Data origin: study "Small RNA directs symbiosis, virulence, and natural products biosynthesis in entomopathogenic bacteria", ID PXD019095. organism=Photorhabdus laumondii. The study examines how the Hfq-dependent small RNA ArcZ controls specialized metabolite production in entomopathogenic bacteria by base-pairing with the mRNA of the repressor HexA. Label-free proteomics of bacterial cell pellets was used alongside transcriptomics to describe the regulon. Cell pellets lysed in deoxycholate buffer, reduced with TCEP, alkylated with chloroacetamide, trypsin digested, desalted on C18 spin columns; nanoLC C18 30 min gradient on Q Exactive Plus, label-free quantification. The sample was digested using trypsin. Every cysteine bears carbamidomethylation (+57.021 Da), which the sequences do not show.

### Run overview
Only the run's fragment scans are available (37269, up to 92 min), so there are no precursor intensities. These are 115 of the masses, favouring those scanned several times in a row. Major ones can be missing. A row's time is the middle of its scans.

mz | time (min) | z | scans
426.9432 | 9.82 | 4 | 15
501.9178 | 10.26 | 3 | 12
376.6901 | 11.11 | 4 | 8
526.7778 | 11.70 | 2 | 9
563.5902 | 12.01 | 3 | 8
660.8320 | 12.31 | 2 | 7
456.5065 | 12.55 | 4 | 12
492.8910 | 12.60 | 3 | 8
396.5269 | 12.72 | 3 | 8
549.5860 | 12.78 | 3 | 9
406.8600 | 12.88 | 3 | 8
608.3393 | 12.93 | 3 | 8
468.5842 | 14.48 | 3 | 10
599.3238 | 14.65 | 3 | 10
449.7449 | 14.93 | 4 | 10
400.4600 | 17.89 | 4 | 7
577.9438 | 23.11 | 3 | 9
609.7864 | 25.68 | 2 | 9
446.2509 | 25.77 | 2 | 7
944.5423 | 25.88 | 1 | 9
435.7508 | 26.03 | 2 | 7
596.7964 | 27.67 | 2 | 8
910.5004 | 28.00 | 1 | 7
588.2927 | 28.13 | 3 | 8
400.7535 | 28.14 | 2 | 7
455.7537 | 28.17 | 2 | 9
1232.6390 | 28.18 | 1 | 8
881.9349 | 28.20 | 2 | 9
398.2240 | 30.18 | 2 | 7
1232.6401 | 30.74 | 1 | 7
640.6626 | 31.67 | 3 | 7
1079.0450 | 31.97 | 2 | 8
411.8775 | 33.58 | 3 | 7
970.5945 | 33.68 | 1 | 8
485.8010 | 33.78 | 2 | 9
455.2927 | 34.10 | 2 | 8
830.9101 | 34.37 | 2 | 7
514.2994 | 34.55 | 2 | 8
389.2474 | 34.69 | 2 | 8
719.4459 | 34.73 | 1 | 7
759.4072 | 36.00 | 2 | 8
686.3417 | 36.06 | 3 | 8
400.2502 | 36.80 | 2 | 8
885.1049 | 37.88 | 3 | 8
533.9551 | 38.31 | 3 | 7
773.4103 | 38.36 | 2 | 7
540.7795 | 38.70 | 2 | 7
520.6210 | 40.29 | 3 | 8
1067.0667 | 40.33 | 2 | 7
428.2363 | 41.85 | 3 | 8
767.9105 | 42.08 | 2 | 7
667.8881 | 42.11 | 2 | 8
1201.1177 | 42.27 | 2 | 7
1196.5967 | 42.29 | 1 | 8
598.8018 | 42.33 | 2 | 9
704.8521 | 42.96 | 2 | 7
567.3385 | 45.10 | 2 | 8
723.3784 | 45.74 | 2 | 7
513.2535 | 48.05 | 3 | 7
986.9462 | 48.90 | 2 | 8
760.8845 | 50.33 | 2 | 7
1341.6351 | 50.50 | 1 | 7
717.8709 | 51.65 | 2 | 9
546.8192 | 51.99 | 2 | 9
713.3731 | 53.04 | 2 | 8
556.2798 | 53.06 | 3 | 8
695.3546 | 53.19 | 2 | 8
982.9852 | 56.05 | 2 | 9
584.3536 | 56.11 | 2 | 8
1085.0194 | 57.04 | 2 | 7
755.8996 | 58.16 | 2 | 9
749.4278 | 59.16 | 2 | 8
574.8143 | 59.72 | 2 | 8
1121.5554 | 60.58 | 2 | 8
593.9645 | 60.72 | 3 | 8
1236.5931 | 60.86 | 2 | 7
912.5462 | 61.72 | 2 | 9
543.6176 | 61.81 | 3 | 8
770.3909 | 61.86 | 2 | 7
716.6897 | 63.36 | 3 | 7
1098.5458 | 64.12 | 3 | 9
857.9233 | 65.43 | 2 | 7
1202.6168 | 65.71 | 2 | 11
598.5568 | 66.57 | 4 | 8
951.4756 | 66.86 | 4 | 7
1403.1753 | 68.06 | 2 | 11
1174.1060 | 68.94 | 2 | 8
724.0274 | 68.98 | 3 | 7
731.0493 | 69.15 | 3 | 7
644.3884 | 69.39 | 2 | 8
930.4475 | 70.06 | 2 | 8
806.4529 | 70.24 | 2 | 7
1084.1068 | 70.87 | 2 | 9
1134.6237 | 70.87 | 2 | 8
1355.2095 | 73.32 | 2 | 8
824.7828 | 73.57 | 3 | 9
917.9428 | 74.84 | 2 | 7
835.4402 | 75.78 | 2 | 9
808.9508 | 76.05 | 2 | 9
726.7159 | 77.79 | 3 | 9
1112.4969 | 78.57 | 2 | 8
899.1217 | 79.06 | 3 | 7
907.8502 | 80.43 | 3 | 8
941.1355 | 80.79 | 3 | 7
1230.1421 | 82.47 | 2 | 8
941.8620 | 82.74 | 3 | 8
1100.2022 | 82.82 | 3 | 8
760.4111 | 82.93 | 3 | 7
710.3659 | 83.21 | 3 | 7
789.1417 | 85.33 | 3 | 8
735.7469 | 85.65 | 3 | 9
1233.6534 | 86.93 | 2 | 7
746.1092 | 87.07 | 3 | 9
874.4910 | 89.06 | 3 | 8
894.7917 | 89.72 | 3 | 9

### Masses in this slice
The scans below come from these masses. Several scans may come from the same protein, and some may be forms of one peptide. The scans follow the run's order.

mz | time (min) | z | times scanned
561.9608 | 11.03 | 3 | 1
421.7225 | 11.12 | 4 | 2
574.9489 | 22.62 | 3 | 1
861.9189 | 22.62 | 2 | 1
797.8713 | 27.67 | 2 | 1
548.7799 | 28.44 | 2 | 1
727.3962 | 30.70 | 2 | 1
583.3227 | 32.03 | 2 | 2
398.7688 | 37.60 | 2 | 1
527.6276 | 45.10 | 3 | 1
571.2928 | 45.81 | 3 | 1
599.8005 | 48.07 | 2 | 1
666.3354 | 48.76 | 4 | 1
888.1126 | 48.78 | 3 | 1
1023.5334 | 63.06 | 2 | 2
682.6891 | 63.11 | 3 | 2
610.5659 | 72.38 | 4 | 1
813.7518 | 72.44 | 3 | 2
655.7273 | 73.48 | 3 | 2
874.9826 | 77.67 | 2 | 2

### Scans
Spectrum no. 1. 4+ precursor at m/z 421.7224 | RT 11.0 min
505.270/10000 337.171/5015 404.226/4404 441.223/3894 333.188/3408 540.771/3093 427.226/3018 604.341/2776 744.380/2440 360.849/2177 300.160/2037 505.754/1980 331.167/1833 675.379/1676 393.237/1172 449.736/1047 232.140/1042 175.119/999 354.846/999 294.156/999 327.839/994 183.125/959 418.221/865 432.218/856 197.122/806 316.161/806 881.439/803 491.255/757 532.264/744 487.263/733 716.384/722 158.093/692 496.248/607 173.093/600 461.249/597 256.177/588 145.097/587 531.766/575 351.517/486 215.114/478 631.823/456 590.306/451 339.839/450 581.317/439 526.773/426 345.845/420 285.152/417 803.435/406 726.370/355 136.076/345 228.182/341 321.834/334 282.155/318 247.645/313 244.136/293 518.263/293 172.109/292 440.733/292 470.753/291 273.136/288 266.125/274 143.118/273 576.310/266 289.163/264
Ions assigned: 175.12 -> y_1, 232.14 -> y_2, 333.19 -> y_3, 404.23 -> y_4, 505.27 -> y_5, 604.34 -> y_6, 675.38 -> y_7, 803.44 -> y_8, 470.75 -> y_9++, 256.18 -> b_2, 393.24 -> b_3, 197.12 -> b_3++, 247.65 -> b_4++, 581.32 -> b_5, 744.38 -> b_6, 881.44 -> b_7, 441.22 -> b_7++, 337.17 -> b_8+++, 540.77 -> b_9++, 360.85 -> b_9+++, 590.31 -> b_10++, 158.09 -> y_1-NH3, 215.11 -> y_2-NH3, 316.16 -> y_3-NH3, 487.26 -> y_5-H2O, 244.14 -> y_5-H2O++, 282.16 -> b_5-H2O++, 726.37 -> b_6-H2O, 432.22 -> b_7-H2O++, 496.25 -> b_8-H2O++, 531.77 -> b_9-H2O++, 631.82 -> b_11-H2O++, 228.18 -> a_2, 716.38 -> a_6, 145.10 -> int(TA-CO), 173.09 -> int(TA), 266.13 -> int(HQ), 331.17 -> int(TATG), 136.08 -> imm Y, 532.26 -> b_9-H2O++ M+1
Peptide: RVHTSYHQAVTATGR [near certain, 99%]
From: DNA polymerase I (polA, Q7N9F1)

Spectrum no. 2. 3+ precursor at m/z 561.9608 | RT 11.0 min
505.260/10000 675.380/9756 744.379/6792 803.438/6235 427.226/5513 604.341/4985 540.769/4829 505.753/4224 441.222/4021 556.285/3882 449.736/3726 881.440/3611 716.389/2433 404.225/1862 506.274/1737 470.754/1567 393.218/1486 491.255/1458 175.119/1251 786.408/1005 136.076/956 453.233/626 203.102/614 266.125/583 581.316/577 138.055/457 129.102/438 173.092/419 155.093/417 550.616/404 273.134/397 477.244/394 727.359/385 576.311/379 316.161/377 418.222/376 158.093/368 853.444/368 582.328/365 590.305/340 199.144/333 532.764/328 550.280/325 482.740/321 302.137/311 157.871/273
Same neutral mass as scan 1, in a different charge state and at about the same time. Shared peaks include that scan's b_9++, b_10++, y_1, y_4, y_6, y_7, y_8 and y_9++.
Ions assigned: 175.12 -> y_1, 404.23 -> y_4, 604.34 -> y_6, 675.38 -> y_7, 803.44 -> y_8, 470.75 -> y_9++, 581.32 -> b_5, 744.38 -> b_6, 881.44 -> b_7, 441.22 -> b_7++, 540.77 -> b_9++, 590.31 -> b_10++, 158.09 -> y_1-NH3, 316.16 -> y_3-NH3, 786.41 -> y_8-NH3, 393.22 -> y_8-H2O++, 727.36 -> b_6-NH3, 716.39 -> a_6, 853.44 -> a_7, 556.29 -> precursor-NH3+++, 173.09 -> int(TA), 266.13 -> int(HQ), 136.08 -> imm Y, 582.33 -> b_5 M+1
Peptide: RVHTSYHQAVTATGR [near certain, 99%]
From: DNA polymerase I (polA, Q7N9F1)

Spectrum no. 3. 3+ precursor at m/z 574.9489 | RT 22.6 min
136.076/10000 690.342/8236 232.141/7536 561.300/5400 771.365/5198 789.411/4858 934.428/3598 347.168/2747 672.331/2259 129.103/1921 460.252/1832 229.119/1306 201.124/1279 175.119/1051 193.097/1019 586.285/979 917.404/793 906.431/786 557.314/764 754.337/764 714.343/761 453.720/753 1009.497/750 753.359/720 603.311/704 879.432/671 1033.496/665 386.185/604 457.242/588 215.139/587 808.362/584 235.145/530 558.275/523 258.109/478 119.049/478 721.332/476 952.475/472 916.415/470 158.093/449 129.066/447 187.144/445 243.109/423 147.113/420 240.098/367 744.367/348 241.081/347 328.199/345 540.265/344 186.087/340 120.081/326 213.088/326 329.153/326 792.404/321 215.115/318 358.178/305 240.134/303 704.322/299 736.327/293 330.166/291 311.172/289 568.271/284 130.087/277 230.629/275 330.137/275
Ions assigned: 175.12 -> y_1, 232.14 -> y_2, 347.17 -> y_3, 460.25 -> y_4, 230.63 -> y_4++, 561.30 -> y_5, 690.34 -> y_6, 789.41 -> y_7, 952.48 -> y_8, 1009.50 -> y_9, 328.20 -> b_3, 457.24 -> b_4, 586.29 -> b_5, 714.34 -> b_6, 771.37 -> b_7, 386.19 -> b_7++, 934.43 -> b_8, 1033.50 -> b_9, 158.09 -> y_1-NH3, 215.12 -> y_2-NH3, 329.15 -> y_3-H2O, 330.14 -> y_3-NH3, 672.33 -> y_6-H2O, 240.13 -> b_2-NH3, 120.08 -> b_2-H2O++, 311.17 -> b_3-NH3, 568.27 -> b_5-H2O, 753.36 -> b_7-H2O, 754.34 -> b_7-NH3, 916.42 -> b_8-H2O, 917.40 -> b_8-NH3, 906.43 -> a_8, 186.09 -> int(QG), 187.14 -> int(TL-CO), 201.12 -> int(VE-CO), 215.14 -> int(TL), 229.12 -> int(VE), 240.10 -> int(EQ-H2O), 258.11 -> int(EQ), 330.17 -> int(VET), 136.08 -> imm Y
Peptide: KQAEEQGYVETLDGR [near certain, 99%]
From: DNA polymerase I (polA, Q7N9F1)

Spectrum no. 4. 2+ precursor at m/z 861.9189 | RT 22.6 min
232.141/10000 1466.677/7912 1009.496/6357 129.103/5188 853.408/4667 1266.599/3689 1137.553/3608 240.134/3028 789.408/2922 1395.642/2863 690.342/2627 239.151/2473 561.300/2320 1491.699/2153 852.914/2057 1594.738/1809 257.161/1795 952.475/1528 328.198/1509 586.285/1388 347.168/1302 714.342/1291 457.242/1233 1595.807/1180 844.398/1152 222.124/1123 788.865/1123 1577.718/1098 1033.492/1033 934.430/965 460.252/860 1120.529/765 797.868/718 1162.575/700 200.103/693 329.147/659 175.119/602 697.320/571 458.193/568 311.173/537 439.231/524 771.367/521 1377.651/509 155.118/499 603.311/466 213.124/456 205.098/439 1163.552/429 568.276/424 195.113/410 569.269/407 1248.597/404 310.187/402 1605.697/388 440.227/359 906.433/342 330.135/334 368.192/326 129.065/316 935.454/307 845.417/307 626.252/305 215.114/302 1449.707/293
Same neutral mass as scan 3, at another charge and at about the same time. The peaks in common include scan 3's y_2, y_3, y_4, y_5, y_6, y_7, y_8 and y_9.
Ions assigned: 175.12 -> y_1, 232.14 -> y_2, 347.17 -> y_3, 460.25 -> y_4, 561.30 -> y_5, 690.34 -> y_6, 789.41 -> y_7, 952.48 -> y_8, 1009.50 -> y_9, 1137.55 -> y_10, 1266.60 -> y_11, 1395.64 -> y_12, 1466.68 -> y_13, 1594.74 -> y_14, 797.87 -> y_14++, 257.16 -> b_2, 328.20 -> b_3, 457.24 -> b_4, 586.29 -> b_5, 714.34 -> b_6, 771.37 -> b_7, 934.43 -> b_8, 1033.49 -> b_9, 1491.70 -> b_13, 215.11 -> y_2-NH3, 935.45 -> y_8-NH3, 1120.53 -> y_10-NH3, 1248.60 -> y_11-H2O, 1577.72 -> y_14-NH3, 788.87 -> y_14-H2O++, 239.15 -> b_2-H2O, 240.13 -> b_2-NH3, 310.19 -> b_3-H2O, 311.17 -> b_3-NH3, 439.23 -> b_4-H2O, 568.28 -> b_5-H2O, 697.32 -> b_6-NH3, 906.43 -> a_8, 852.91 -> precursor-H2O++, 853.41 -> precursor-NH3++, 200.10 -> int(QA), 329.15 -> int(QAE), 330.14 -> int(AEE), 458.19 -> int(QAEE)
Peptide: KQAEEQGYVETLDGR [near certain, 99%]
From: DNA polymerase I (polA, Q7N9F1)

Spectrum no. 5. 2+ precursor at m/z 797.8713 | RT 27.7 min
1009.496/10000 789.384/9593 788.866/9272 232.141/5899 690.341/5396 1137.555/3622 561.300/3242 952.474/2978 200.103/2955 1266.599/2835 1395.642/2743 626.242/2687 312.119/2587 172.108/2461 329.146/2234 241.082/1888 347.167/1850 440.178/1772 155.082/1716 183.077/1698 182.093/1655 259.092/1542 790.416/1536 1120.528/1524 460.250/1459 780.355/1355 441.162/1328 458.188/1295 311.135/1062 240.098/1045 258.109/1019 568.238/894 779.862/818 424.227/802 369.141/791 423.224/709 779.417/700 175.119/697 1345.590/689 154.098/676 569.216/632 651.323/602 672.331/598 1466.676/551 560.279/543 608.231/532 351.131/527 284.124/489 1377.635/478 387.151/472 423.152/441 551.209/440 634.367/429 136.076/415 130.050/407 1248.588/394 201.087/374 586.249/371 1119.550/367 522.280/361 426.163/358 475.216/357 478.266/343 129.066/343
Relative to scan 4, this peptide measures about 128.10 Da lighter. Shared peaks include that scan's y_5, y_6, y_8, y_9, y_10, y_11, y_12 and y_13. Shifted by that mass: scan 4's b_3 to 200.10 (b_2 here), b_4 to 329.15 (b_3 here), b_5 to 458.19 (b_4 here), b_6 to 586.25 (b_5 here).
Ions assigned: 175.12 -> y_1, 232.14 -> y_2, 347.17 -> y_3, 460.25 -> y_4, 561.30 -> y_5, 690.34 -> y_6, 952.47 -> y_8, 1009.50 -> y_9, 1137.56 -> y_10, 1266.60 -> y_11, 1395.64 -> y_12, 1466.68 -> y_13, 200.10 -> b_2, 329.15 -> b_3, 458.19 -> b_4, 586.25 -> b_5, 672.33 -> y_6-H2O, 1119.55 -> y_10-H2O, 1120.53 -> y_10-NH3, 560.28 -> y_10-H2O++, 1377.64 -> y_12-H2O, 182.09 -> b_2-H2O, 183.08 -> b_2-NH3, 311.14 -> b_3-H2O, 312.12 -> b_3-NH3, 440.18 -> b_4-H2O, 441.16 -> b_4-NH3, 568.24 -> b_5-H2O, 569.22 -> b_5-NH3, 626.24 -> b_6-NH3, 1345.59 -> b_12-H2O, 172.11 -> a_2, 788.87 -> precursor-H2O++, 201.09 -> int(AE), 240.10 -> int(EQ-H2O), 241.08 -> int(EE-H2O), 258.11 -> int(EQ), 259.09 -> int(EE), 369.14 -> int(EEQ-H2O), 387.15 -> int(EEQ), 136.08 -> imm Y
Peptide: QAEEQGYVETLDGR [near certain, 99%]
From: DNA polymerase I (polA, Q7N9F1)

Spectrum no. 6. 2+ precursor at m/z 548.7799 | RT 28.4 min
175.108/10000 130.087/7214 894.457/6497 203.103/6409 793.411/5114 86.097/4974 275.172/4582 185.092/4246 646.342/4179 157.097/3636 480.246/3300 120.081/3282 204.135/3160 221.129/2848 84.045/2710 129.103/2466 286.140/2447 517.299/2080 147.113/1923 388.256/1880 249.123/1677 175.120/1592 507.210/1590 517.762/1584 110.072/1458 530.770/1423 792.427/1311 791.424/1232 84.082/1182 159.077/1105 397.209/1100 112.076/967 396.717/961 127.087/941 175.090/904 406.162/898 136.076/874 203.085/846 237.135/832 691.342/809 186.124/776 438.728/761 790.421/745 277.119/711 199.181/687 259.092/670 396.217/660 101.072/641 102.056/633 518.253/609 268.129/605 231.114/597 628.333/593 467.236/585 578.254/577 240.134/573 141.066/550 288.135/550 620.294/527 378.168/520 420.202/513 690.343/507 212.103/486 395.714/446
Ions assigned: 147.11 -> y_1, 204.14 -> y_2, 275.17 -> y_3, 388.26 -> y_4, 517.30 -> y_5, 646.34 -> y_6, 793.41 -> y_7, 397.21 -> y_7++, 894.46 -> y_8, 203.10 -> b_2, 129.10 -> y_1-H2O, 130.09 -> y_1-NH3, 186.12 -> y_2-H2O, 628.33 -> y_6-H2O, 438.73 -> y_8-H2O++, 185.09 -> b_2-H2O, 286.14 -> b_3-H2O, 175.11 -> a_2, 221.13 -> int(TF-CO), 231.11 -> int(TF-H2O), 249.12 -> int(TF), 259.09 -> int(EE), 277.12 -> int(FE), 378.17 -> int(TFE), 406.16 -> int(FEE), 507.21 -> int(TFEE), 84.05 -> imm E-H2O, 84.08 -> imm K-NH3, 86.10 -> imm L/I, 102.06 -> imm E, 120.08 -> imm F
Peptide: TTTFEEIAGK [near certain, 99%]
From: DNA polymerase I (polA, Q7N9F1)

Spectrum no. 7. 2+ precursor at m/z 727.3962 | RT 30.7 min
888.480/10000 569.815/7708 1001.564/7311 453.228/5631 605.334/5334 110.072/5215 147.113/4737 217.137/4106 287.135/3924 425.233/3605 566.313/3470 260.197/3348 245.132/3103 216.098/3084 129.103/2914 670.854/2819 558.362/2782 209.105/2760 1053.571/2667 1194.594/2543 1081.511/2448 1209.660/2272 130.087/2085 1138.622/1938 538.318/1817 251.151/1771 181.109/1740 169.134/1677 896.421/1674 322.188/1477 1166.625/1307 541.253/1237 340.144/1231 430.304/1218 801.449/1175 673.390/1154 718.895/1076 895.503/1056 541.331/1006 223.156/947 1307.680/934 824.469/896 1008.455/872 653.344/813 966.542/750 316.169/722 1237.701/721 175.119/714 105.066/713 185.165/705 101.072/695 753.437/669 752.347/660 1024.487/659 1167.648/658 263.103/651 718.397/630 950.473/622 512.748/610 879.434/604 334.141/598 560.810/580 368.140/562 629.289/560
Ions assigned: 147.11 -> y_1, 260.20 -> y_2, 430.30 -> y_4, 558.36 -> y_5, 673.39 -> y_6, 801.45 -> y_7, 888.48 -> y_8, 1001.56 -> y_9, 1138.62 -> y_10, 569.82 -> y_10++, 1209.66 -> y_11, 605.33 -> y_11++, 670.85 -> y_12++, 245.13 -> b_2, 316.17 -> b_3, 453.23 -> b_4, 566.31 -> b_5, 653.34 -> b_6, 1024.49 -> b_9, 512.75 -> b_9++, 1081.51 -> b_10, 1194.59 -> b_11, 1307.68 -> b_12, 129.10 -> y_1-H2O, 130.09 -> y_1-NH3, 541.33 -> y_5-NH3, 560.81 -> y_10-H2O++, 217.14 -> a_2, 425.23 -> a_4, 538.32 -> a_5, 718.40 -> precursor-H2O++, 181.11 -> int(AH-CO), 209.11 -> int(AH), 216.10 -> int(SQ), 223.16 -> int(HL-CO), 251.15 -> int(HL), 322.19 -> int(AHL), 340.14 -> int(MAH), 101.07 -> imm Q, 110.07 -> imm H, 718.90 -> precursor-H2O++ M+1
Peptide: IMAHLSQDQGLLK [near certain, 99%]
From: DNA polymerase I (polA, Q7N9F1)

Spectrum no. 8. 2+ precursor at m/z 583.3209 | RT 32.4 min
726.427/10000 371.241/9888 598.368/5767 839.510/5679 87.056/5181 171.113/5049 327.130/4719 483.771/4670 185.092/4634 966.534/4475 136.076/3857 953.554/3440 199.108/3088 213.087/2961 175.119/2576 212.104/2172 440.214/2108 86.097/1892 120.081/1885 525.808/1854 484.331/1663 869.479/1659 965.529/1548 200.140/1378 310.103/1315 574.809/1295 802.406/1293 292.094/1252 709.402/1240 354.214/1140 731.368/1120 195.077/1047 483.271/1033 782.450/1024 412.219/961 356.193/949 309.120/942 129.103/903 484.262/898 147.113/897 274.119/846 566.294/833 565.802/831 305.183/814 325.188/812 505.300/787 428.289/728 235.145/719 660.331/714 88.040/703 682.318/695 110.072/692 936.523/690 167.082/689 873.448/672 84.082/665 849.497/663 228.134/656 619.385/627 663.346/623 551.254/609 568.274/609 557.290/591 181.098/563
Ions assigned: 175.12 -> y_1, 371.24 -> y_3, 598.37 -> y_5, 726.43 -> y_6, 839.51 -> y_7, 953.55 -> y_8, 525.81 -> y_9++, 213.09 -> b_2, 327.13 -> b_3, 440.21 -> b_4, 568.27 -> b_5, 682.32 -> b_6, 354.21 -> y_3-NH3, 709.40 -> y_6-NH3, 936.52 -> y_8-NH3, 195.08 -> b_2-H2O, 309.12 -> b_3-H2O, 310.10 -> b_3-NH3, 88.04 -> a_1, 185.09 -> a_2, 412.22 -> a_4, 574.81 -> precursor-NH3++, 200.14 -> int(NL-CO), 212.10 -> int(PN), 228.13 -> int(NL), 325.19 -> int(PNL), 356.19 -> int(NLQ), 86.10 -> imm L/I, 87.06 -> imm N
Peptide: DPNLQNIPVR [near certain, 99%]
From: DNA polymerase I (polA, Q7N9F1)

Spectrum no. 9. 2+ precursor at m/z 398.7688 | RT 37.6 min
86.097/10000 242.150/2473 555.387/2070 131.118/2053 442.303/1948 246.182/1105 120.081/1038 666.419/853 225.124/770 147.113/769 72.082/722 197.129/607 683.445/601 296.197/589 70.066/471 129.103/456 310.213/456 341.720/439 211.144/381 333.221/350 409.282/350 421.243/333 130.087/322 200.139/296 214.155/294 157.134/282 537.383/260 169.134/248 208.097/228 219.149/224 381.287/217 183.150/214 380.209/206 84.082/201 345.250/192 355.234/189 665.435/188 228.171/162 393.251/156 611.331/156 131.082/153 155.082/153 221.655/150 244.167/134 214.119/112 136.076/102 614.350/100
Ions assigned: 147.11 -> y_1, 246.18 -> y_2, 345.25 -> y_3, 442.30 -> y_4, 221.66 -> y_4++, 555.39 -> y_5, 683.45 -> y_6, 242.15 -> b_2, 355.23 -> b_3, 129.10 -> y_1-H2O, 130.09 -> y_1-NH3, 228.17 -> y_2-H2O, 666.42 -> y_6-NH3, 225.12 -> b_2-NH3, 214.16 -> a_2, 169.13 -> int(PV-CO), 183.15 -> int(LP-CO), 197.13 -> int(PV), 211.14 -> int(LP), 296.20 -> int(PVV), 310.21 -> int(LPV), 409.28 -> int(LPVV), 70.07 -> imm P, 72.08 -> imm V, 84.08 -> imm K-NH3, 86.10 -> imm L/I
Peptide: LQLPVVK [near certain, 99%]
From: DNA polymerase I (polA, Q7N9F1)

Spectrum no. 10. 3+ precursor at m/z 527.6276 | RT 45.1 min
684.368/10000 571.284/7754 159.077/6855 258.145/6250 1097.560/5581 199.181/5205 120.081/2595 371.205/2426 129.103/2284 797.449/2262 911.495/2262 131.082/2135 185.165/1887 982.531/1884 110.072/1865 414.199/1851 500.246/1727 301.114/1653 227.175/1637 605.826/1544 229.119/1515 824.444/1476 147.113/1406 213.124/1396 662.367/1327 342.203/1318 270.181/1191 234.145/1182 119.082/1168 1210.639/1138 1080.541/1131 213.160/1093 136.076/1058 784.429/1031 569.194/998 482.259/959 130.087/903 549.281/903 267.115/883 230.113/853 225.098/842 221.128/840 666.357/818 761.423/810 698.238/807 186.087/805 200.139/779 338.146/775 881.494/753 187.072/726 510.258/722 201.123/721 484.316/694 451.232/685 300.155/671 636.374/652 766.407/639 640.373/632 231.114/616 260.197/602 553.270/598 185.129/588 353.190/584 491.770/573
Ions assigned: 147.11 -> y_1, 234.15 -> y_2, 371.21 -> y_3, 500.25 -> y_4, 571.28 -> y_5, 684.37 -> y_6, 797.45 -> y_7, 911.50 -> y_8, 982.53 -> y_9, 491.77 -> y_9++, 1097.56 -> y_10, 549.28 -> y_10++, 605.83 -> y_11++, 662.37 -> y_12++, 159.08 -> b_2, 258.15 -> b_3, 484.32 -> b_5, 129.10 -> y_1-H2O, 130.09 -> y_1-NH3, 353.19 -> y_3-H2O, 553.27 -> y_5-H2O, 666.36 -> y_6-H2O, 1080.54 -> y_10-NH3, 766.41 -> b_8-H2O, 131.08 -> a_2, 185.13 -> int(LA), 185.17 -> int(VL-CO), 186.09 -> int(AN), 187.07 -> int(DA), 199.18 -> int(LI-CO), 201.12 -> int(ID-CO), 213.16 -> int(VL), 225.10 -> int(HS), 227.18 -> int(LI), 229.12 -> int(ID), 270.18 -> int(GVL), 300.16 -> int(IDA), 301.11 -> int(DAN), 338.15 -> int(AEH), 342.20 -> int(LID), 414.20 -> int(IDAN), 451.23 -> int(LAEH), 110.07 -> imm H
Peptide: TGVLIDANILAEHSK [near certain, 99%]
From: DNA polymerase I (polA, Q7N9F1)

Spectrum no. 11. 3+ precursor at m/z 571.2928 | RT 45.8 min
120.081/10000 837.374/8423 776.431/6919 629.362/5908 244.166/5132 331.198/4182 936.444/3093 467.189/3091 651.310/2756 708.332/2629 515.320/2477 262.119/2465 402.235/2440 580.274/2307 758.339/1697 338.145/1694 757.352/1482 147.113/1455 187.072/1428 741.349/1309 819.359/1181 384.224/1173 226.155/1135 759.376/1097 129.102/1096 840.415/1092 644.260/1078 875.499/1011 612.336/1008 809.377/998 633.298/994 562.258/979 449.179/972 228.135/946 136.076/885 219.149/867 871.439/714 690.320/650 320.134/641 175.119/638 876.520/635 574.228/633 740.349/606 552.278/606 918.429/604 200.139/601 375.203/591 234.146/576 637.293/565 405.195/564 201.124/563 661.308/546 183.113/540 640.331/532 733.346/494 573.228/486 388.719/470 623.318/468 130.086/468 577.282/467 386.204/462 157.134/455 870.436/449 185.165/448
Ions assigned: 147.11 -> y_1, 244.17 -> y_2, 331.20 -> y_3, 402.24 -> y_4, 515.32 -> y_5, 629.36 -> y_6, 776.43 -> y_7, 388.72 -> y_7++, 875.50 -> y_8, 338.15 -> b_3, 467.19 -> b_4, 580.27 -> b_5, 651.31 -> b_6, 708.33 -> b_7, 837.37 -> b_8, 936.44 -> b_9, 129.10 -> y_1-H2O, 130.09 -> y_1-NH3, 226.16 -> y_2-H2O, 384.22 -> y_4-H2O, 612.34 -> y_6-NH3, 320.13 -> b_3-H2O, 449.18 -> b_4-H2O, 562.26 -> b_5-H2O, 633.30 -> b_6-H2O, 690.32 -> b_7-H2O, 819.36 -> b_8-H2O, 918.43 -> b_9-H2O, 552.28 -> a_5, 623.32 -> a_6, 809.38 -> a_8, 187.07 -> int(GE), 200.14 -> int(NL-CO), 228.14 -> int(NL), 262.12 -> int(FN), 375.20 -> int(FNL), 386.20 -> int(NLAS), 120.08 -> imm F
Peptide: EAHELAGEVFNLASPK [near certain, 99%]
From: DNA polymerase I (polA, Q7N9F1)
Looks chimeric with: DRGEDALIVYDDLSK (3+), giving 234.15 -> y_2, 573.23 -> b_5, 577.28 -> y_5, 644.26 -> b_6, 740.35 -> y_6, 757.35 -> b_7, 870.44 -> b_8

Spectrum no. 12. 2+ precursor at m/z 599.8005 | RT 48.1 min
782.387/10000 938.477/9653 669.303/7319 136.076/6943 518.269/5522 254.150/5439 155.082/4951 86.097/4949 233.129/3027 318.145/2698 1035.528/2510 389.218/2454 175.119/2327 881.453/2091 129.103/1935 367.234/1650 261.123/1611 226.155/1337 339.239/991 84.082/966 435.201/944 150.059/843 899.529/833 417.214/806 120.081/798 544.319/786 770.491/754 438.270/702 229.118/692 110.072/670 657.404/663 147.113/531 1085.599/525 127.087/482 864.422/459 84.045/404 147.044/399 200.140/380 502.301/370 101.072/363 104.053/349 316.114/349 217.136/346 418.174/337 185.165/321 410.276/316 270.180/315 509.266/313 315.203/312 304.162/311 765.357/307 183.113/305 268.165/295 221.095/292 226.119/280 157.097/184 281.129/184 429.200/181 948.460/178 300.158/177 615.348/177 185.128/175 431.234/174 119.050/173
Ions assigned: 175.12 -> y_1, 304.16 -> y_2, 435.20 -> y_3, 669.30 -> y_5, 782.39 -> y_6, 881.45 -> y_7, 938.48 -> y_8, 1035.53 -> y_9, 518.27 -> y_9++, 261.12 -> b_2, 318.15 -> b_3, 417.21 -> b_4, 418.17 -> y_3-NH3, 765.36 -> y_6-NH3, 864.42 -> y_7-NH3, 509.27 -> y_9-H2O++, 233.13 -> a_2, 389.22 -> a_4, 127.09 -> int(PG-CO), 129.10 -> int(GV-CO), 155.08 -> int(PG), 157.10 -> int(GV), 185.13 -> int(LA), 254.15 -> int(PGV), 270.18 -> int(GVL), 367.23 -> int(PGVL), 438.27 -> int(PGVLA), 84.05 -> imm E-H2O, 86.10 -> imm L/I, 104.05 -> imm M, 136.08 -> imm Y
Peptide: YPGVLAYMER [near certain, 99%]
From: DNA polymerase I (polA, Q7N9F1)

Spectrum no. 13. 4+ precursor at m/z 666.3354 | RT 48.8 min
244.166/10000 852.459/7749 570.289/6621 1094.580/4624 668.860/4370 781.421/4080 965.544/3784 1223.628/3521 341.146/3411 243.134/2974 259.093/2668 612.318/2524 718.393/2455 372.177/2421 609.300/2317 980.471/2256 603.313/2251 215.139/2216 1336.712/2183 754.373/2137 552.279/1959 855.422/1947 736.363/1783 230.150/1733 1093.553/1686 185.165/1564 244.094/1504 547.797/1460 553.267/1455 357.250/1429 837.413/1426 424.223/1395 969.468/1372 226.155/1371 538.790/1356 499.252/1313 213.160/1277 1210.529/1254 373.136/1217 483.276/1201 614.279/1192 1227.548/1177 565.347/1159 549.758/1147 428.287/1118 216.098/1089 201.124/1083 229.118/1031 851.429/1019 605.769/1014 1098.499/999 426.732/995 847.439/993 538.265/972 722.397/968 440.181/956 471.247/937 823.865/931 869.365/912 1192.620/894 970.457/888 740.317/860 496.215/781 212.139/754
Ions assigned: 244.17 -> y_2, 357.25 -> y_3, 428.29 -> y_4, 565.35 -> y_5, 781.42 -> y_7, 852.46 -> y_8, 426.73 -> y_8++, 965.54 -> y_9, 483.28 -> y_9++, 1094.58 -> y_10, 547.80 -> y_10++, 1223.63 -> y_11, 612.32 -> y_11++, 1336.71 -> y_12, 668.86 -> y_12++, 718.39 -> y_13++, 847.44 -> y_15++, 603.31 -> y_16+++, 230.15 -> b_2, 499.25 -> b_5, 570.29 -> b_6, 754.37 -> b_8, 855.42 -> b_9, 969.47 -> b_10, 1098.50 -> b_11, 549.76 -> b_11++, 1227.55 -> b_12, 614.28 -> b_12++, 226.16 -> y_2-H2O, 538.79 -> y_10-H2O++, 212.14 -> b_2-H2O, 424.22 -> b_4-H2O, 552.28 -> b_6-H2O, 553.27 -> b_6-NH3, 736.36 -> b_8-H2O, 837.41 -> b_9-H2O, 1210.53 -> b_12-NH3, 605.77 -> b_12-NH3++, 185.17 -> int(VL-CO), 201.12 -> int(EV-CO), 213.16 -> int(VL), 215.14 -> int(LE-CO), 216.10 -> int(TN), 229.12 -> int(EV), 243.13 -> int(LE), 244.09 -> int(NE), 259.09 -> int(EE), 341.15 -> int(PN(deam)GA), 372.18 -> int(LEE), 373.14 -> int(NEE), 471.25 -> int(EEVL), 970.46 -> b_10 M+1
Peptide: KTPN(deam)GAPSTNEEVLEELADTHALPK [very likely, 95%]
From: DNA polymerase I (polA, Q7N9F1)

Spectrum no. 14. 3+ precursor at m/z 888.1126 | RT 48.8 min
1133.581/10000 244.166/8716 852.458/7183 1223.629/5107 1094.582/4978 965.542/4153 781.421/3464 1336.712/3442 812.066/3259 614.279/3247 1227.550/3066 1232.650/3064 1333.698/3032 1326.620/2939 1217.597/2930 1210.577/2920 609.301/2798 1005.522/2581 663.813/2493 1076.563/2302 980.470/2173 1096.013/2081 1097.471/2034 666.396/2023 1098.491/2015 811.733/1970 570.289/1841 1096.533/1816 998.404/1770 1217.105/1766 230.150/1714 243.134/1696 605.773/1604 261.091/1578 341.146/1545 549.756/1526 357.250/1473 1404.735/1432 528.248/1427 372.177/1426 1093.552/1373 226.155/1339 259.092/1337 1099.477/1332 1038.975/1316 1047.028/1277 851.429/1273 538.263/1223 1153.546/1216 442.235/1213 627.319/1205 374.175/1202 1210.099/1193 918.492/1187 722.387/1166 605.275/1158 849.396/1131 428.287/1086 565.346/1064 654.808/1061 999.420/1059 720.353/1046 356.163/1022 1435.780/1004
Same neutral mass as scan 13, at another charge and at about the same time. Recurring here: scan 13's y_4, y_5, y_7, y_8, y_9, y_10, y_11 and y_12.
Ions assigned: 244.17 -> y_2, 357.25 -> y_3, 428.29 -> y_4, 565.35 -> y_5, 666.40 -> y_6, 781.42 -> y_7, 852.46 -> y_8, 965.54 -> y_9, 1094.58 -> y_10, 1223.63 -> y_11, 1336.71 -> y_12, 1435.78 -> y_13, 1047.03 -> y_19++, 811.73 -> y_23+++, 230.15 -> b_2, 570.29 -> b_6, 549.76 -> b_11++, 1227.55 -> b_12, 614.28 -> b_12++, 1326.62 -> b_13, 663.81 -> b_13++, 720.35 -> b_14++, 849.40 -> b_16++, 1153.55 -> b_22++, 226.16 -> y_2-H2O, 605.28 -> b_12-H2O++, 654.81 -> b_13-H2O++, 243.13 -> int(LE), 259.09 -> int(EE), 341.15 -> int(PN(deam)GA), 372.18 -> int(LEE), 605.77 -> b_12-H2O++ M+1, 812.07 -> y_23+++ M+1
Peptide: KTPN(deam)GAPSTNEEVLEELADTHALPK [very likely, 95%]
From: DNA polymerase I (polA, Q7N9F1)

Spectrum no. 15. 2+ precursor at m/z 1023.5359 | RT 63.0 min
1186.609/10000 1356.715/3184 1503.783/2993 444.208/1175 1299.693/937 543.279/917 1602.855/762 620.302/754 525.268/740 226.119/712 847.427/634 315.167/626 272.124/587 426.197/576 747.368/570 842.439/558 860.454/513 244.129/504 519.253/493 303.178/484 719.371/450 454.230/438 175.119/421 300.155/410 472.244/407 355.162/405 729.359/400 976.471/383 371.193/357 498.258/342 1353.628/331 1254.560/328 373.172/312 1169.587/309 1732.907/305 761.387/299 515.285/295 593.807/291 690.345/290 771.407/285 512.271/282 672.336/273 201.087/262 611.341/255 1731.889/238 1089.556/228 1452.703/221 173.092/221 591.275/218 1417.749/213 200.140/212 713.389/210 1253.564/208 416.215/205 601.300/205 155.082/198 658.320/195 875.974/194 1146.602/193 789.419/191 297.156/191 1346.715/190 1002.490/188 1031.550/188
Ions assigned: 175.12 -> y_1, 303.18 -> y_2, 519.25 -> y_4, 620.30 -> y_5, 719.37 -> y_6, 847.43 -> y_7, 976.47 -> y_8, 1089.56 -> y_9, 1186.61 -> y_10, 593.81 -> y_10++, 1299.69 -> y_11, 1356.72 -> y_12, 1503.78 -> y_13, 1602.86 -> y_14, 1731.89 -> y_15, 173.09 -> b_2, 244.13 -> b_3, 315.17 -> b_4, 444.21 -> b_5, 543.28 -> b_6, 690.35 -> b_7, 747.37 -> b_8, 860.45 -> b_9, 1169.59 -> y_10-NH3, 155.08 -> b_2-H2O, 226.12 -> b_3-H2O, 297.16 -> b_4-H2O, 426.20 -> b_5-H2O, 525.27 -> b_6-H2O, 672.34 -> b_7-H2O, 729.36 -> b_8-H2O, 842.44 -> b_9-H2O, 416.22 -> a_5, 515.29 -> a_6, 201.09 -> int(AE), 272.12 -> int(AAE), 300.16 -> int(AEV), 371.19 -> int(LEQ), 373.17 -> int(TAAE), 1732.91 -> y_15 M+1
Peptide: ATAAEVFGLPLEQVTSEQR [very likely, 90%]
From: DNA polymerase I (polA, Q7N9F1)

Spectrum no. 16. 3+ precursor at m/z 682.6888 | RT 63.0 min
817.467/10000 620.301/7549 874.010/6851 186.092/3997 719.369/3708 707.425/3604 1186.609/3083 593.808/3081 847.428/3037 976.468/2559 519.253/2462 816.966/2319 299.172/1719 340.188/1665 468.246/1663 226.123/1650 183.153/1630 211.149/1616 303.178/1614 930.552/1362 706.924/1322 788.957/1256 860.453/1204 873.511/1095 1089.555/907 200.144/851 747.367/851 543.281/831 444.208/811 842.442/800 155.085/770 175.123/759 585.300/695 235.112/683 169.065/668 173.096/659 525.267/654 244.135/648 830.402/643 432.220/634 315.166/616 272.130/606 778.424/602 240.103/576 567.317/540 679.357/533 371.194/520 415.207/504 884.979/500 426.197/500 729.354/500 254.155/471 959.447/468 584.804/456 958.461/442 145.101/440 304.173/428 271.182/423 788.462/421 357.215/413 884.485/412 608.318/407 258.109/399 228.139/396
The same neutral mass as scan 15, in a different charge state and at about the same time. Shared peaks include that scan's y_4, y_5, y_6, y_7, y_8, y_9, y_10 and y_10++.
Ions assigned: 303.18 -> y_2, 432.22 -> y_3, 519.25 -> y_4, 620.30 -> y_5, 719.37 -> y_6, 847.43 -> y_7, 976.47 -> y_8, 1089.56 -> y_9, 1186.61 -> y_10, 593.81 -> y_10++, 315.17 -> b_4, 444.21 -> b_5, 543.28 -> b_6, 747.37 -> b_8, 860.45 -> b_9, 830.40 -> y_7-NH3, 958.46 -> y_8-H2O, 959.45 -> y_8-NH3, 584.80 -> y_10-H2O++, 585.30 -> y_10-NH3++, 426.20 -> b_5-H2O, 525.27 -> b_6-H2O, 729.35 -> b_8-H2O, 842.44 -> b_9-H2O, 145.10 -> int(TA-CO), 155.09 -> int(TA-H2O), 173.10 -> int(TA), 183.15 -> int(LP-CO), 200.14 -> int(QV-CO), 211.15 -> int(LP), 228.14 -> int(QV), 240.10 -> int(EQ-H2O), 258.11 -> int(EQ), 340.19 -> int(PLE), 371.19 -> int(LEQ), 468.25 -> int(PLEQ), 567.32 -> int(PLEQV)
Peptide: ATAAEVFGLPLEQVTSEQR [near certain, 99%]
From: DNA polymerase I (polA, Q7N9F1)

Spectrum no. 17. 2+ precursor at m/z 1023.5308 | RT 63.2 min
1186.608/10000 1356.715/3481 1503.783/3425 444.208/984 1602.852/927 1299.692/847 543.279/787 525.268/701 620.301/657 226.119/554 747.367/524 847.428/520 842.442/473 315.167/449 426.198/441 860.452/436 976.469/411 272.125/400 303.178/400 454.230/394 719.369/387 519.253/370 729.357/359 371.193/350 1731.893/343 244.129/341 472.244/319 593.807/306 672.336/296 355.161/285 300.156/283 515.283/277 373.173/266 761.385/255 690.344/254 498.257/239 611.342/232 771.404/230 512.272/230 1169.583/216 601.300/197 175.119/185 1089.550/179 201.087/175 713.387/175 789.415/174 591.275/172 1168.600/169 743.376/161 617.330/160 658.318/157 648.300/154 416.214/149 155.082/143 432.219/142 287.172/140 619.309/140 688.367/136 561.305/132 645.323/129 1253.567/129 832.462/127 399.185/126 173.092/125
Same neutral mass as scan 16, in a different charge state and at about the same time. The peaks in common include that scan's y_4, y_5, y_6, y_7, y_8, y_9, y_10 and y_10++.
Ions assigned: 175.12 -> y_1, 303.18 -> y_2, 432.22 -> y_3, 519.25 -> y_4, 620.30 -> y_5, 719.37 -> y_6, 847.43 -> y_7, 976.47 -> y_8, 1089.55 -> y_9, 1186.61 -> y_10, 593.81 -> y_10++, 1299.69 -> y_11, 1356.72 -> y_12, 1503.78 -> y_13, 1602.85 -> y_14, 1731.89 -> y_15, 173.09 -> b_2, 244.13 -> b_3, 315.17 -> b_4, 444.21 -> b_5, 543.28 -> b_6, 690.34 -> b_7, 747.37 -> b_8, 860.45 -> b_9, 1168.60 -> y_10-H2O, 1169.58 -> y_10-NH3, 155.08 -> b_2-H2O, 226.12 -> b_3-H2O, 426.20 -> b_5-H2O, 525.27 -> b_6-H2O, 672.34 -> b_7-H2O, 729.36 -> b_8-H2O, 842.44 -> b_9-H2O, 287.17 -> a_4, 416.21 -> a_5, 515.28 -> a_6, 832.46 -> a_9, 201.09 -> int(AE), 272.13 -> int(AAE), 300.16 -> int(AEV), 371.19 -> int(LEQ), 373.17 -> int(TAAE)
Peptide: ATAAEVFGLPLEQVTSEQR [near certain, 99%]
From: DNA polymerase I (polA, Q7N9F1)

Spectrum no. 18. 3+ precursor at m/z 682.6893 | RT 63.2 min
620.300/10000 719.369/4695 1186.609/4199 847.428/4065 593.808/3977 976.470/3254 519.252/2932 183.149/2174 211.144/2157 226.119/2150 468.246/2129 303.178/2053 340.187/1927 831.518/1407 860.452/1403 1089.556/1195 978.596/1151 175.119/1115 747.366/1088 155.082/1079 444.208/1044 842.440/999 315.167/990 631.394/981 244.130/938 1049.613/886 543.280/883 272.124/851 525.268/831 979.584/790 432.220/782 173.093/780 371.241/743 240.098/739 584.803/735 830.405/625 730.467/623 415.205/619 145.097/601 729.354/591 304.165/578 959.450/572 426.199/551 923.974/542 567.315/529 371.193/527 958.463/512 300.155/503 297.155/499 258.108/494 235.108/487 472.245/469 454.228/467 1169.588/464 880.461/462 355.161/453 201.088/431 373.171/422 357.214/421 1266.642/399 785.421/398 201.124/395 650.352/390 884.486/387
The same neutral mass as scan 17, in a different charge state and at about the same time. Recurring here: scan 17's y_4, y_5, y_6, y_7, y_8, y_9, y_10 and y_10++.
Ions assigned: 175.12 -> y_1, 303.18 -> y_2, 432.22 -> y_3, 519.25 -> y_4, 620.30 -> y_5, 719.37 -> y_6, 847.43 -> y_7, 976.47 -> y_8, 1089.56 -> y_9, 1186.61 -> y_10, 593.81 -> y_10++, 650.35 -> y_11++, 173.09 -> b_2, 244.13 -> b_3, 315.17 -> b_4, 444.21 -> b_5, 543.28 -> b_6, 747.37 -> b_8, 860.45 -> b_9, 830.41 -> y_7-NH3, 958.46 -> y_8-H2O, 959.45 -> y_8-NH3, 1169.59 -> y_10-NH3, 584.80 -> y_10-H2O++, 155.08 -> b_2-H2O, 226.12 -> b_3-H2O, 297.16 -> b_4-H2O, 426.20 -> b_5-H2O, 525.27 -> b_6-H2O, 729.35 -> b_8-H2O, 842.44 -> b_9-H2O, 145.10 -> a_2, 183.15 -> int(LP-CO), 201.09 -> int(AE), 201.12 -> int(VT), 211.14 -> int(LP), 240.10 -> int(EQ-H2O), 258.11 -> int(EQ), 272.12 -> int(AAE), 300.16 -> int(AEV), 304.17 -> int(VFG), 340.19 -> int(PLE), 371.19 -> int(LEQ), 373.17 -> int(TAAE), 468.25 -> int(PLEQ), 567.32 -> int(PLEQV)
Peptide: ATAAEVFGLPLEQVTSEQR [near certain, 99%]
From: DNA polymerase I (polA, Q7N9F1)
Looks chimeric with: VSQAFTVFLPVR (2+), giving 371.24 -> y_3, 631.39 -> y_5, 730.47 -> y_6, 831.52 -> y_7, 880.46 -> b_8, 1049.61 -> y_9

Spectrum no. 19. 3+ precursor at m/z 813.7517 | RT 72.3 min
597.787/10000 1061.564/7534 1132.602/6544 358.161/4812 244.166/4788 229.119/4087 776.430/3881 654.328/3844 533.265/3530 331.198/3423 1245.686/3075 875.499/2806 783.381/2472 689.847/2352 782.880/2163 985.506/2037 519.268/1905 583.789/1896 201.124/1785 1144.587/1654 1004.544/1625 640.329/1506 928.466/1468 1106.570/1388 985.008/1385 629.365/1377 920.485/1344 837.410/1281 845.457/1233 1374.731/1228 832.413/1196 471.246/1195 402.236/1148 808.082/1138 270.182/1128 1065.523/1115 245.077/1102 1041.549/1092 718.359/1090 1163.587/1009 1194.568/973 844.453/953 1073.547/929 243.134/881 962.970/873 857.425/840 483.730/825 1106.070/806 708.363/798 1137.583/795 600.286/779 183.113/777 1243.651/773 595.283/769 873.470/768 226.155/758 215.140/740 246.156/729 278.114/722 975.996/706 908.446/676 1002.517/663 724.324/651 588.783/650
Relative to scan 11, this peptide measures about 727.38 Da heavier. The peaks in common include scan 11's y_2, y_3, y_4, y_6, y_7 and y_8. Moved by the same mass: that scan's b_3 to 1065.52 (b_9 here), b_4 to 1194.57 (b_10 here).
Ions assigned: 244.17 -> y_2, 331.20 -> y_3, 402.24 -> y_4, 629.37 -> y_6, 776.43 -> y_7, 875.50 -> y_8, 1004.54 -> y_9, 1061.56 -> y_10, 1132.60 -> y_11, 1245.69 -> y_12, 1374.73 -> y_13, 920.49 -> y_17++, 985.01 -> y_18++, 1041.55 -> y_19++, 1106.07 -> y_20++, 1163.59 -> y_21++, 229.12 -> b_2, 358.16 -> b_3, 471.25 -> b_4, 600.29 -> b_5, 857.43 -> b_7, 928.47 -> b_8, 1065.52 -> b_9, 533.27 -> b_9++, 1194.57 -> b_10, 597.79 -> b_10++, 654.33 -> b_11++, 689.85 -> b_12++, 718.36 -> b_13++, 782.88 -> b_14++, 832.41 -> b_15++, 962.97 -> b_17++, 226.16 -> y_2-H2O, 976.00 -> y_18-H2O++, 588.78 -> b_10-H2O++, 201.12 -> a_2, 808.08 -> precursor-NH3+++, 215.14 -> int(EL-CO), 243.13 -> int(EL), 245.08 -> int(DE), 783.38 -> b_14++ M+1, 985.51 -> y_18++ M+1, 1106.57 -> y_20++ M+1
Peptide: LDELEKEAHELAGEVFNLASPK [near certain, 99%]
From: DNA polymerase I (polA, Q7N9F1)

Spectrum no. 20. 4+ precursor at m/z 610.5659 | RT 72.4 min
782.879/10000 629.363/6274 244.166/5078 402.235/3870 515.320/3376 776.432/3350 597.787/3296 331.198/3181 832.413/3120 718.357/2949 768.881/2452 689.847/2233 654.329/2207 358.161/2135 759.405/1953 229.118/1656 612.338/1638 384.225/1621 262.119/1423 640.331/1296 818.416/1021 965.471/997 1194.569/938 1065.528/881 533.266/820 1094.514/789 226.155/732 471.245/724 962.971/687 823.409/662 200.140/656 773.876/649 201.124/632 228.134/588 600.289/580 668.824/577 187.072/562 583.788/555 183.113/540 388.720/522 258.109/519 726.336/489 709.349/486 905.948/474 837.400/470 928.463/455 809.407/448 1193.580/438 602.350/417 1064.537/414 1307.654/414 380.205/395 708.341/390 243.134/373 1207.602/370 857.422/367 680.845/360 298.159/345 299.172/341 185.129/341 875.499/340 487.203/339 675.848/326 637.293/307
The same neutral mass as scan 19, at another charge and at about the same time. Recurring here: that scan's b_15++, b_17++, y_2, y_3, y_4, y_6, y_7 and y_8.
Ions assigned: 244.17 -> y_2, 331.20 -> y_3, 402.24 -> y_4, 515.32 -> y_5, 629.36 -> y_6, 776.43 -> y_7, 388.72 -> y_7++, 875.50 -> y_8, 229.12 -> b_2, 358.16 -> b_3, 471.25 -> b_4, 600.29 -> b_5, 857.42 -> b_7, 928.46 -> b_8, 1065.53 -> b_9, 533.27 -> b_9++, 1194.57 -> b_10, 597.79 -> b_10++, 1307.65 -> b_11, 654.33 -> b_11++, 689.85 -> b_12++, 718.36 -> b_13++, 782.88 -> b_14++, 832.41 -> b_15++, 905.95 -> b_16++, 962.97 -> b_17++, 226.16 -> y_2-H2O, 384.23 -> y_4-H2O, 612.34 -> y_6-NH3, 759.41 -> y_7-NH3, 380.21 -> y_7-NH3++, 680.85 -> b_12-H2O++, 709.35 -> b_13-H2O++, 773.88 -> b_14-H2O++, 823.41 -> b_15-H2O++, 201.12 -> a_2, 185.13 -> int(LA), 187.07 -> int(GE), 200.14 -> int(NL-CO), 228.13 -> int(NL), 243.13 -> int(EL), 258.11 -> int(AGE), 262.12 -> int(FN), 299.17 -> int(NLA), 487.20 -> int(DELE)
Peptide: LDELEKEAHELAGEVFNLASPK [near certain, 99%]
From: DNA polymerase I (polA, Q7N9F1)

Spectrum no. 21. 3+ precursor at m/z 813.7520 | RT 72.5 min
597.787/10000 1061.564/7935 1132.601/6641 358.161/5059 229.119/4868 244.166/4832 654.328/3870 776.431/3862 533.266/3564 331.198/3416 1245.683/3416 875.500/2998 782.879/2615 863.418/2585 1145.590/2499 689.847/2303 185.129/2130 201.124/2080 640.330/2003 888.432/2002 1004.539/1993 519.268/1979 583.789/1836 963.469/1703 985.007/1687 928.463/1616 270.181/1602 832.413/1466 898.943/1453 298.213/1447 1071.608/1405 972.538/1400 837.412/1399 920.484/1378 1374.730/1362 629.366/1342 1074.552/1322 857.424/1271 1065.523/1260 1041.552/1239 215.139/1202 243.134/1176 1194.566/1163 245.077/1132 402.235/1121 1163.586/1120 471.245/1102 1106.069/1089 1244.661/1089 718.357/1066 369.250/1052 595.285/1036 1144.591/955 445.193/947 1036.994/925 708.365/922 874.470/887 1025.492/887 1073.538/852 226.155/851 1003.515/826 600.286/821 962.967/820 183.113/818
The same neutral mass as scan 20, in a different charge state and at about the same time. Shared peaks include that scan's b_15++, b_17++, y_2, y_3, y_4, y_6, y_7 and y_8.
Ions assigned: 244.17 -> y_2, 331.20 -> y_3, 402.24 -> y_4, 629.37 -> y_6, 776.43 -> y_7, 875.50 -> y_8, 1004.54 -> y_9, 1061.56 -> y_10, 1132.60 -> y_11, 1245.68 -> y_12, 1374.73 -> y_13, 920.48 -> y_17++, 985.01 -> y_18++, 1041.55 -> y_19++, 1106.07 -> y_20++, 1163.59 -> y_21++, 229.12 -> b_2, 358.16 -> b_3, 471.25 -> b_4, 600.29 -> b_5, 857.42 -> b_7, 928.46 -> b_8, 1065.52 -> b_9, 533.27 -> b_9++, 1194.57 -> b_10, 597.79 -> b_10++, 654.33 -> b_11++, 689.85 -> b_12++, 718.36 -> b_13++, 782.88 -> b_14++, 832.41 -> b_15++, 962.97 -> b_17++, 226.16 -> y_2-H2O, 201.12 -> a_2, 185.13 -> int(LA), 215.14 -> int(EL-CO), 243.13 -> int(EL), 245.08 -> int(DE), 963.47 -> b_17++ M+1
Peptide: LDELEKEAHELAGEVFNLASPK [near certain, 99%]
From: DNA polymerase I (polA, Q7N9F1)

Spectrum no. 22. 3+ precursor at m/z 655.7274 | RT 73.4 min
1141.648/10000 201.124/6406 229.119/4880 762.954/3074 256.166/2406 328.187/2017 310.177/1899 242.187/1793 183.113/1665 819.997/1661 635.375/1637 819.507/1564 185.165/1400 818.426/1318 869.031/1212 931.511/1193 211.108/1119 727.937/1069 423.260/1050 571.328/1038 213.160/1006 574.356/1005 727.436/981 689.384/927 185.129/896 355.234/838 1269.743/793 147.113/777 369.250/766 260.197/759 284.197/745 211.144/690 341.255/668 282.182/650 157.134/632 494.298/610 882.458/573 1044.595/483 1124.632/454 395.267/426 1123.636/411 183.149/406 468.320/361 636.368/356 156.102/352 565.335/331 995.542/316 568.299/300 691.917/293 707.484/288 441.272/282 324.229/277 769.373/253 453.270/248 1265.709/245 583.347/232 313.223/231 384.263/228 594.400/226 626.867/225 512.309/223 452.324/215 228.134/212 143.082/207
Ions assigned: 147.11 -> y_1, 260.20 -> y_2, 574.36 -> y_5, 689.38 -> y_6, 818.43 -> y_7, 931.51 -> y_8, 1044.60 -> y_9, 1141.65 -> y_10, 571.33 -> y_10++, 1269.74 -> y_11, 635.38 -> y_11++, 691.92 -> y_12++, 727.44 -> y_13++, 762.95 -> y_14++, 869.03 -> y_16++, 229.12 -> b_2, 328.19 -> b_3, 441.27 -> b_4, 512.31 -> b_5, 583.35 -> b_6, 242.19 -> y_2-H2O, 1123.64 -> y_10-H2O, 626.87 -> y_11-NH3++, 211.11 -> b_2-H2O, 310.18 -> b_3-H2O, 423.26 -> b_4-H2O, 494.30 -> b_5-H2O, 565.34 -> b_6-H2O, 201.12 -> a_2, 143.08 -> int(AA), 157.13 -> int(LA-CO), 183.15 -> int(PL-CO), 185.13 -> int(LA), 185.17 -> int(VL-CO), 211.14 -> int(PL), 213.16 -> int(VL), 228.13 -> int(NL), 256.17 -> int(LAA), 284.20 -> int(VLA), 313.22 -> int(ALK), 324.23 -> int(PLL), 355.23 -> int(VLAA), 369.25 -> int(LAAL), 384.26 -> int(AALK), 452.32 -> int(LKPL), 453.27 -> int(PLLE), 568.30 -> int(PLLED), 727.94 -> y_13++ M+1, 1124.63 -> y_10-H2O M+1
Peptide: EVVLAALKPLLEDSNLLK [near certain, 99%]
From: DNA polymerase I (polA, Q7N9F1)

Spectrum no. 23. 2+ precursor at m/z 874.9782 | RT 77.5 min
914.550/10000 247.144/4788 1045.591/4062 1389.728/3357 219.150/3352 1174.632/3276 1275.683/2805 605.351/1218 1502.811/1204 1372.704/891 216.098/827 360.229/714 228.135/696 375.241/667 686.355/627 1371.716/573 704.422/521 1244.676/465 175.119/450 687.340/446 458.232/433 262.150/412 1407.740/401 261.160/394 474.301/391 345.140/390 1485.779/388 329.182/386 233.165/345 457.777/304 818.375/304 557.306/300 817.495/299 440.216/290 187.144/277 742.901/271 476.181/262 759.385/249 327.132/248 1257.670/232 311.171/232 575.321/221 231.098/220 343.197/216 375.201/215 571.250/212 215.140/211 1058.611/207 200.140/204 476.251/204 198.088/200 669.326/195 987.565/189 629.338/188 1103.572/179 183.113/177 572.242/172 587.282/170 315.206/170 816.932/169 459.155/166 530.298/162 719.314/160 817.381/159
Ions assigned: 175.12 -> y_1, 262.15 -> y_2, 375.24 -> y_3, 474.30 -> y_4, 605.35 -> y_5, 704.42 -> y_6, 817.50 -> y_7, 914.55 -> y_8, 457.78 -> y_8++, 1045.59 -> y_9, 1174.63 -> y_10, 1389.73 -> y_12, 1502.81 -> y_13, 247.14 -> b_2, 360.23 -> b_3, 575.32 -> b_5, 629.34 -> y_11-H2O++, 1371.72 -> y_12-H2O, 1372.70 -> y_12-NH3, 1485.78 -> y_13-NH3, 742.90 -> y_13-H2O++, 816.93 -> y_14-NH3++, 557.31 -> b_5-H2O, 686.36 -> b_6-H2O, 687.34 -> b_6-NH3, 817.38 -> b_7-H2O, 818.38 -> b_7-NH3, 219.15 -> a_2, 198.09 -> int(NT-H2O), 200.14 -> int(LN-CO), 216.10 -> int(NT), 228.14 -> int(LN), 231.10 -> int(TE), 233.17 -> int(FL-CO), 261.16 -> int(FL), 311.17 -> int(LNT-H2O), 327.13 -> int(NTE-H2O), 329.18 -> int(LNT), 345.14 -> int(NTE), 375.20 -> int(FLN), 458.23 -> int(LNTE), 476.18 -> int(NTEM), 476.25 -> int(FLNT)
Peptide: VFLNTEMPLVMVLSR [near certain, 99%]
From: DNA polymerase I (polA, Q7N9F1)

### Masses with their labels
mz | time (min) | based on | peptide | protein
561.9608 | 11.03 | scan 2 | RVHTSYHQAVTATGR | polA
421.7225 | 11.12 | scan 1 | RVHTSYHQAVTATGR | polA
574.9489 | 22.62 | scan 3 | KQAEEQGYVETLDGR | polA
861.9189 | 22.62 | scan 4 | KQAEEQGYVETLDGR | polA
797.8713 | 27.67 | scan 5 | QAEEQGYVETLDGR | polA
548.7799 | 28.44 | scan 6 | TTTFEEIAGK | polA
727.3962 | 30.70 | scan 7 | IMAHLSQDQGLLK | polA
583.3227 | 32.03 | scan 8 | DPNLQNIPVR | polA
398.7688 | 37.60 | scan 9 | LQLPVVK | polA
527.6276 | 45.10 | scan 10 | TGVLIDANILAEHSK | polA
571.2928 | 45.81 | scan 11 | EAHELAGEVFNLASPK | polA
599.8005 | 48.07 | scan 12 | YPGVLAYMER | polA
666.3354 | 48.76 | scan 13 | KTPN(deam)GAPSTNEEVLEELADTHALPK | polA
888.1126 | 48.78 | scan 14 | KTPN(deam)GAPSTNEEVLEELADTHALPK | polA
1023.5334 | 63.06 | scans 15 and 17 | ATAAEVFGLPLEQVTSEQR | polA
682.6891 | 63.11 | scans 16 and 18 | ATAAEVFGLPLEQVTSEQR | polA
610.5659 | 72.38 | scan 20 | LDELEKEAHELAGEVFNLASPK | polA
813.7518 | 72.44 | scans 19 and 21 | LDELEKEAHELAGEVFNLASPK | polA
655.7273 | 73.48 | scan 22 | EVVLAALKPLLEDSNLLK | polA
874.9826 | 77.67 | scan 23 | VFLNTEMPLVMVLSR | polA

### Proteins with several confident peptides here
- Scans 1, 2, 3, 4, 5, 6, 7, 8, 9, 10, 11, 12, 13, 14, 15, 16, 17, 18, 19, 20, 21, 22 and 23: 15 peptides of DNA polymerase I (polA, Q7N9F1). These scans cover residues 398-415, 471-480, 526-540, 544-558, 564-585, 595-626, 655-669, 674-683, 714-726, 737-755, 796-805 and 808-822 of its 929 residues.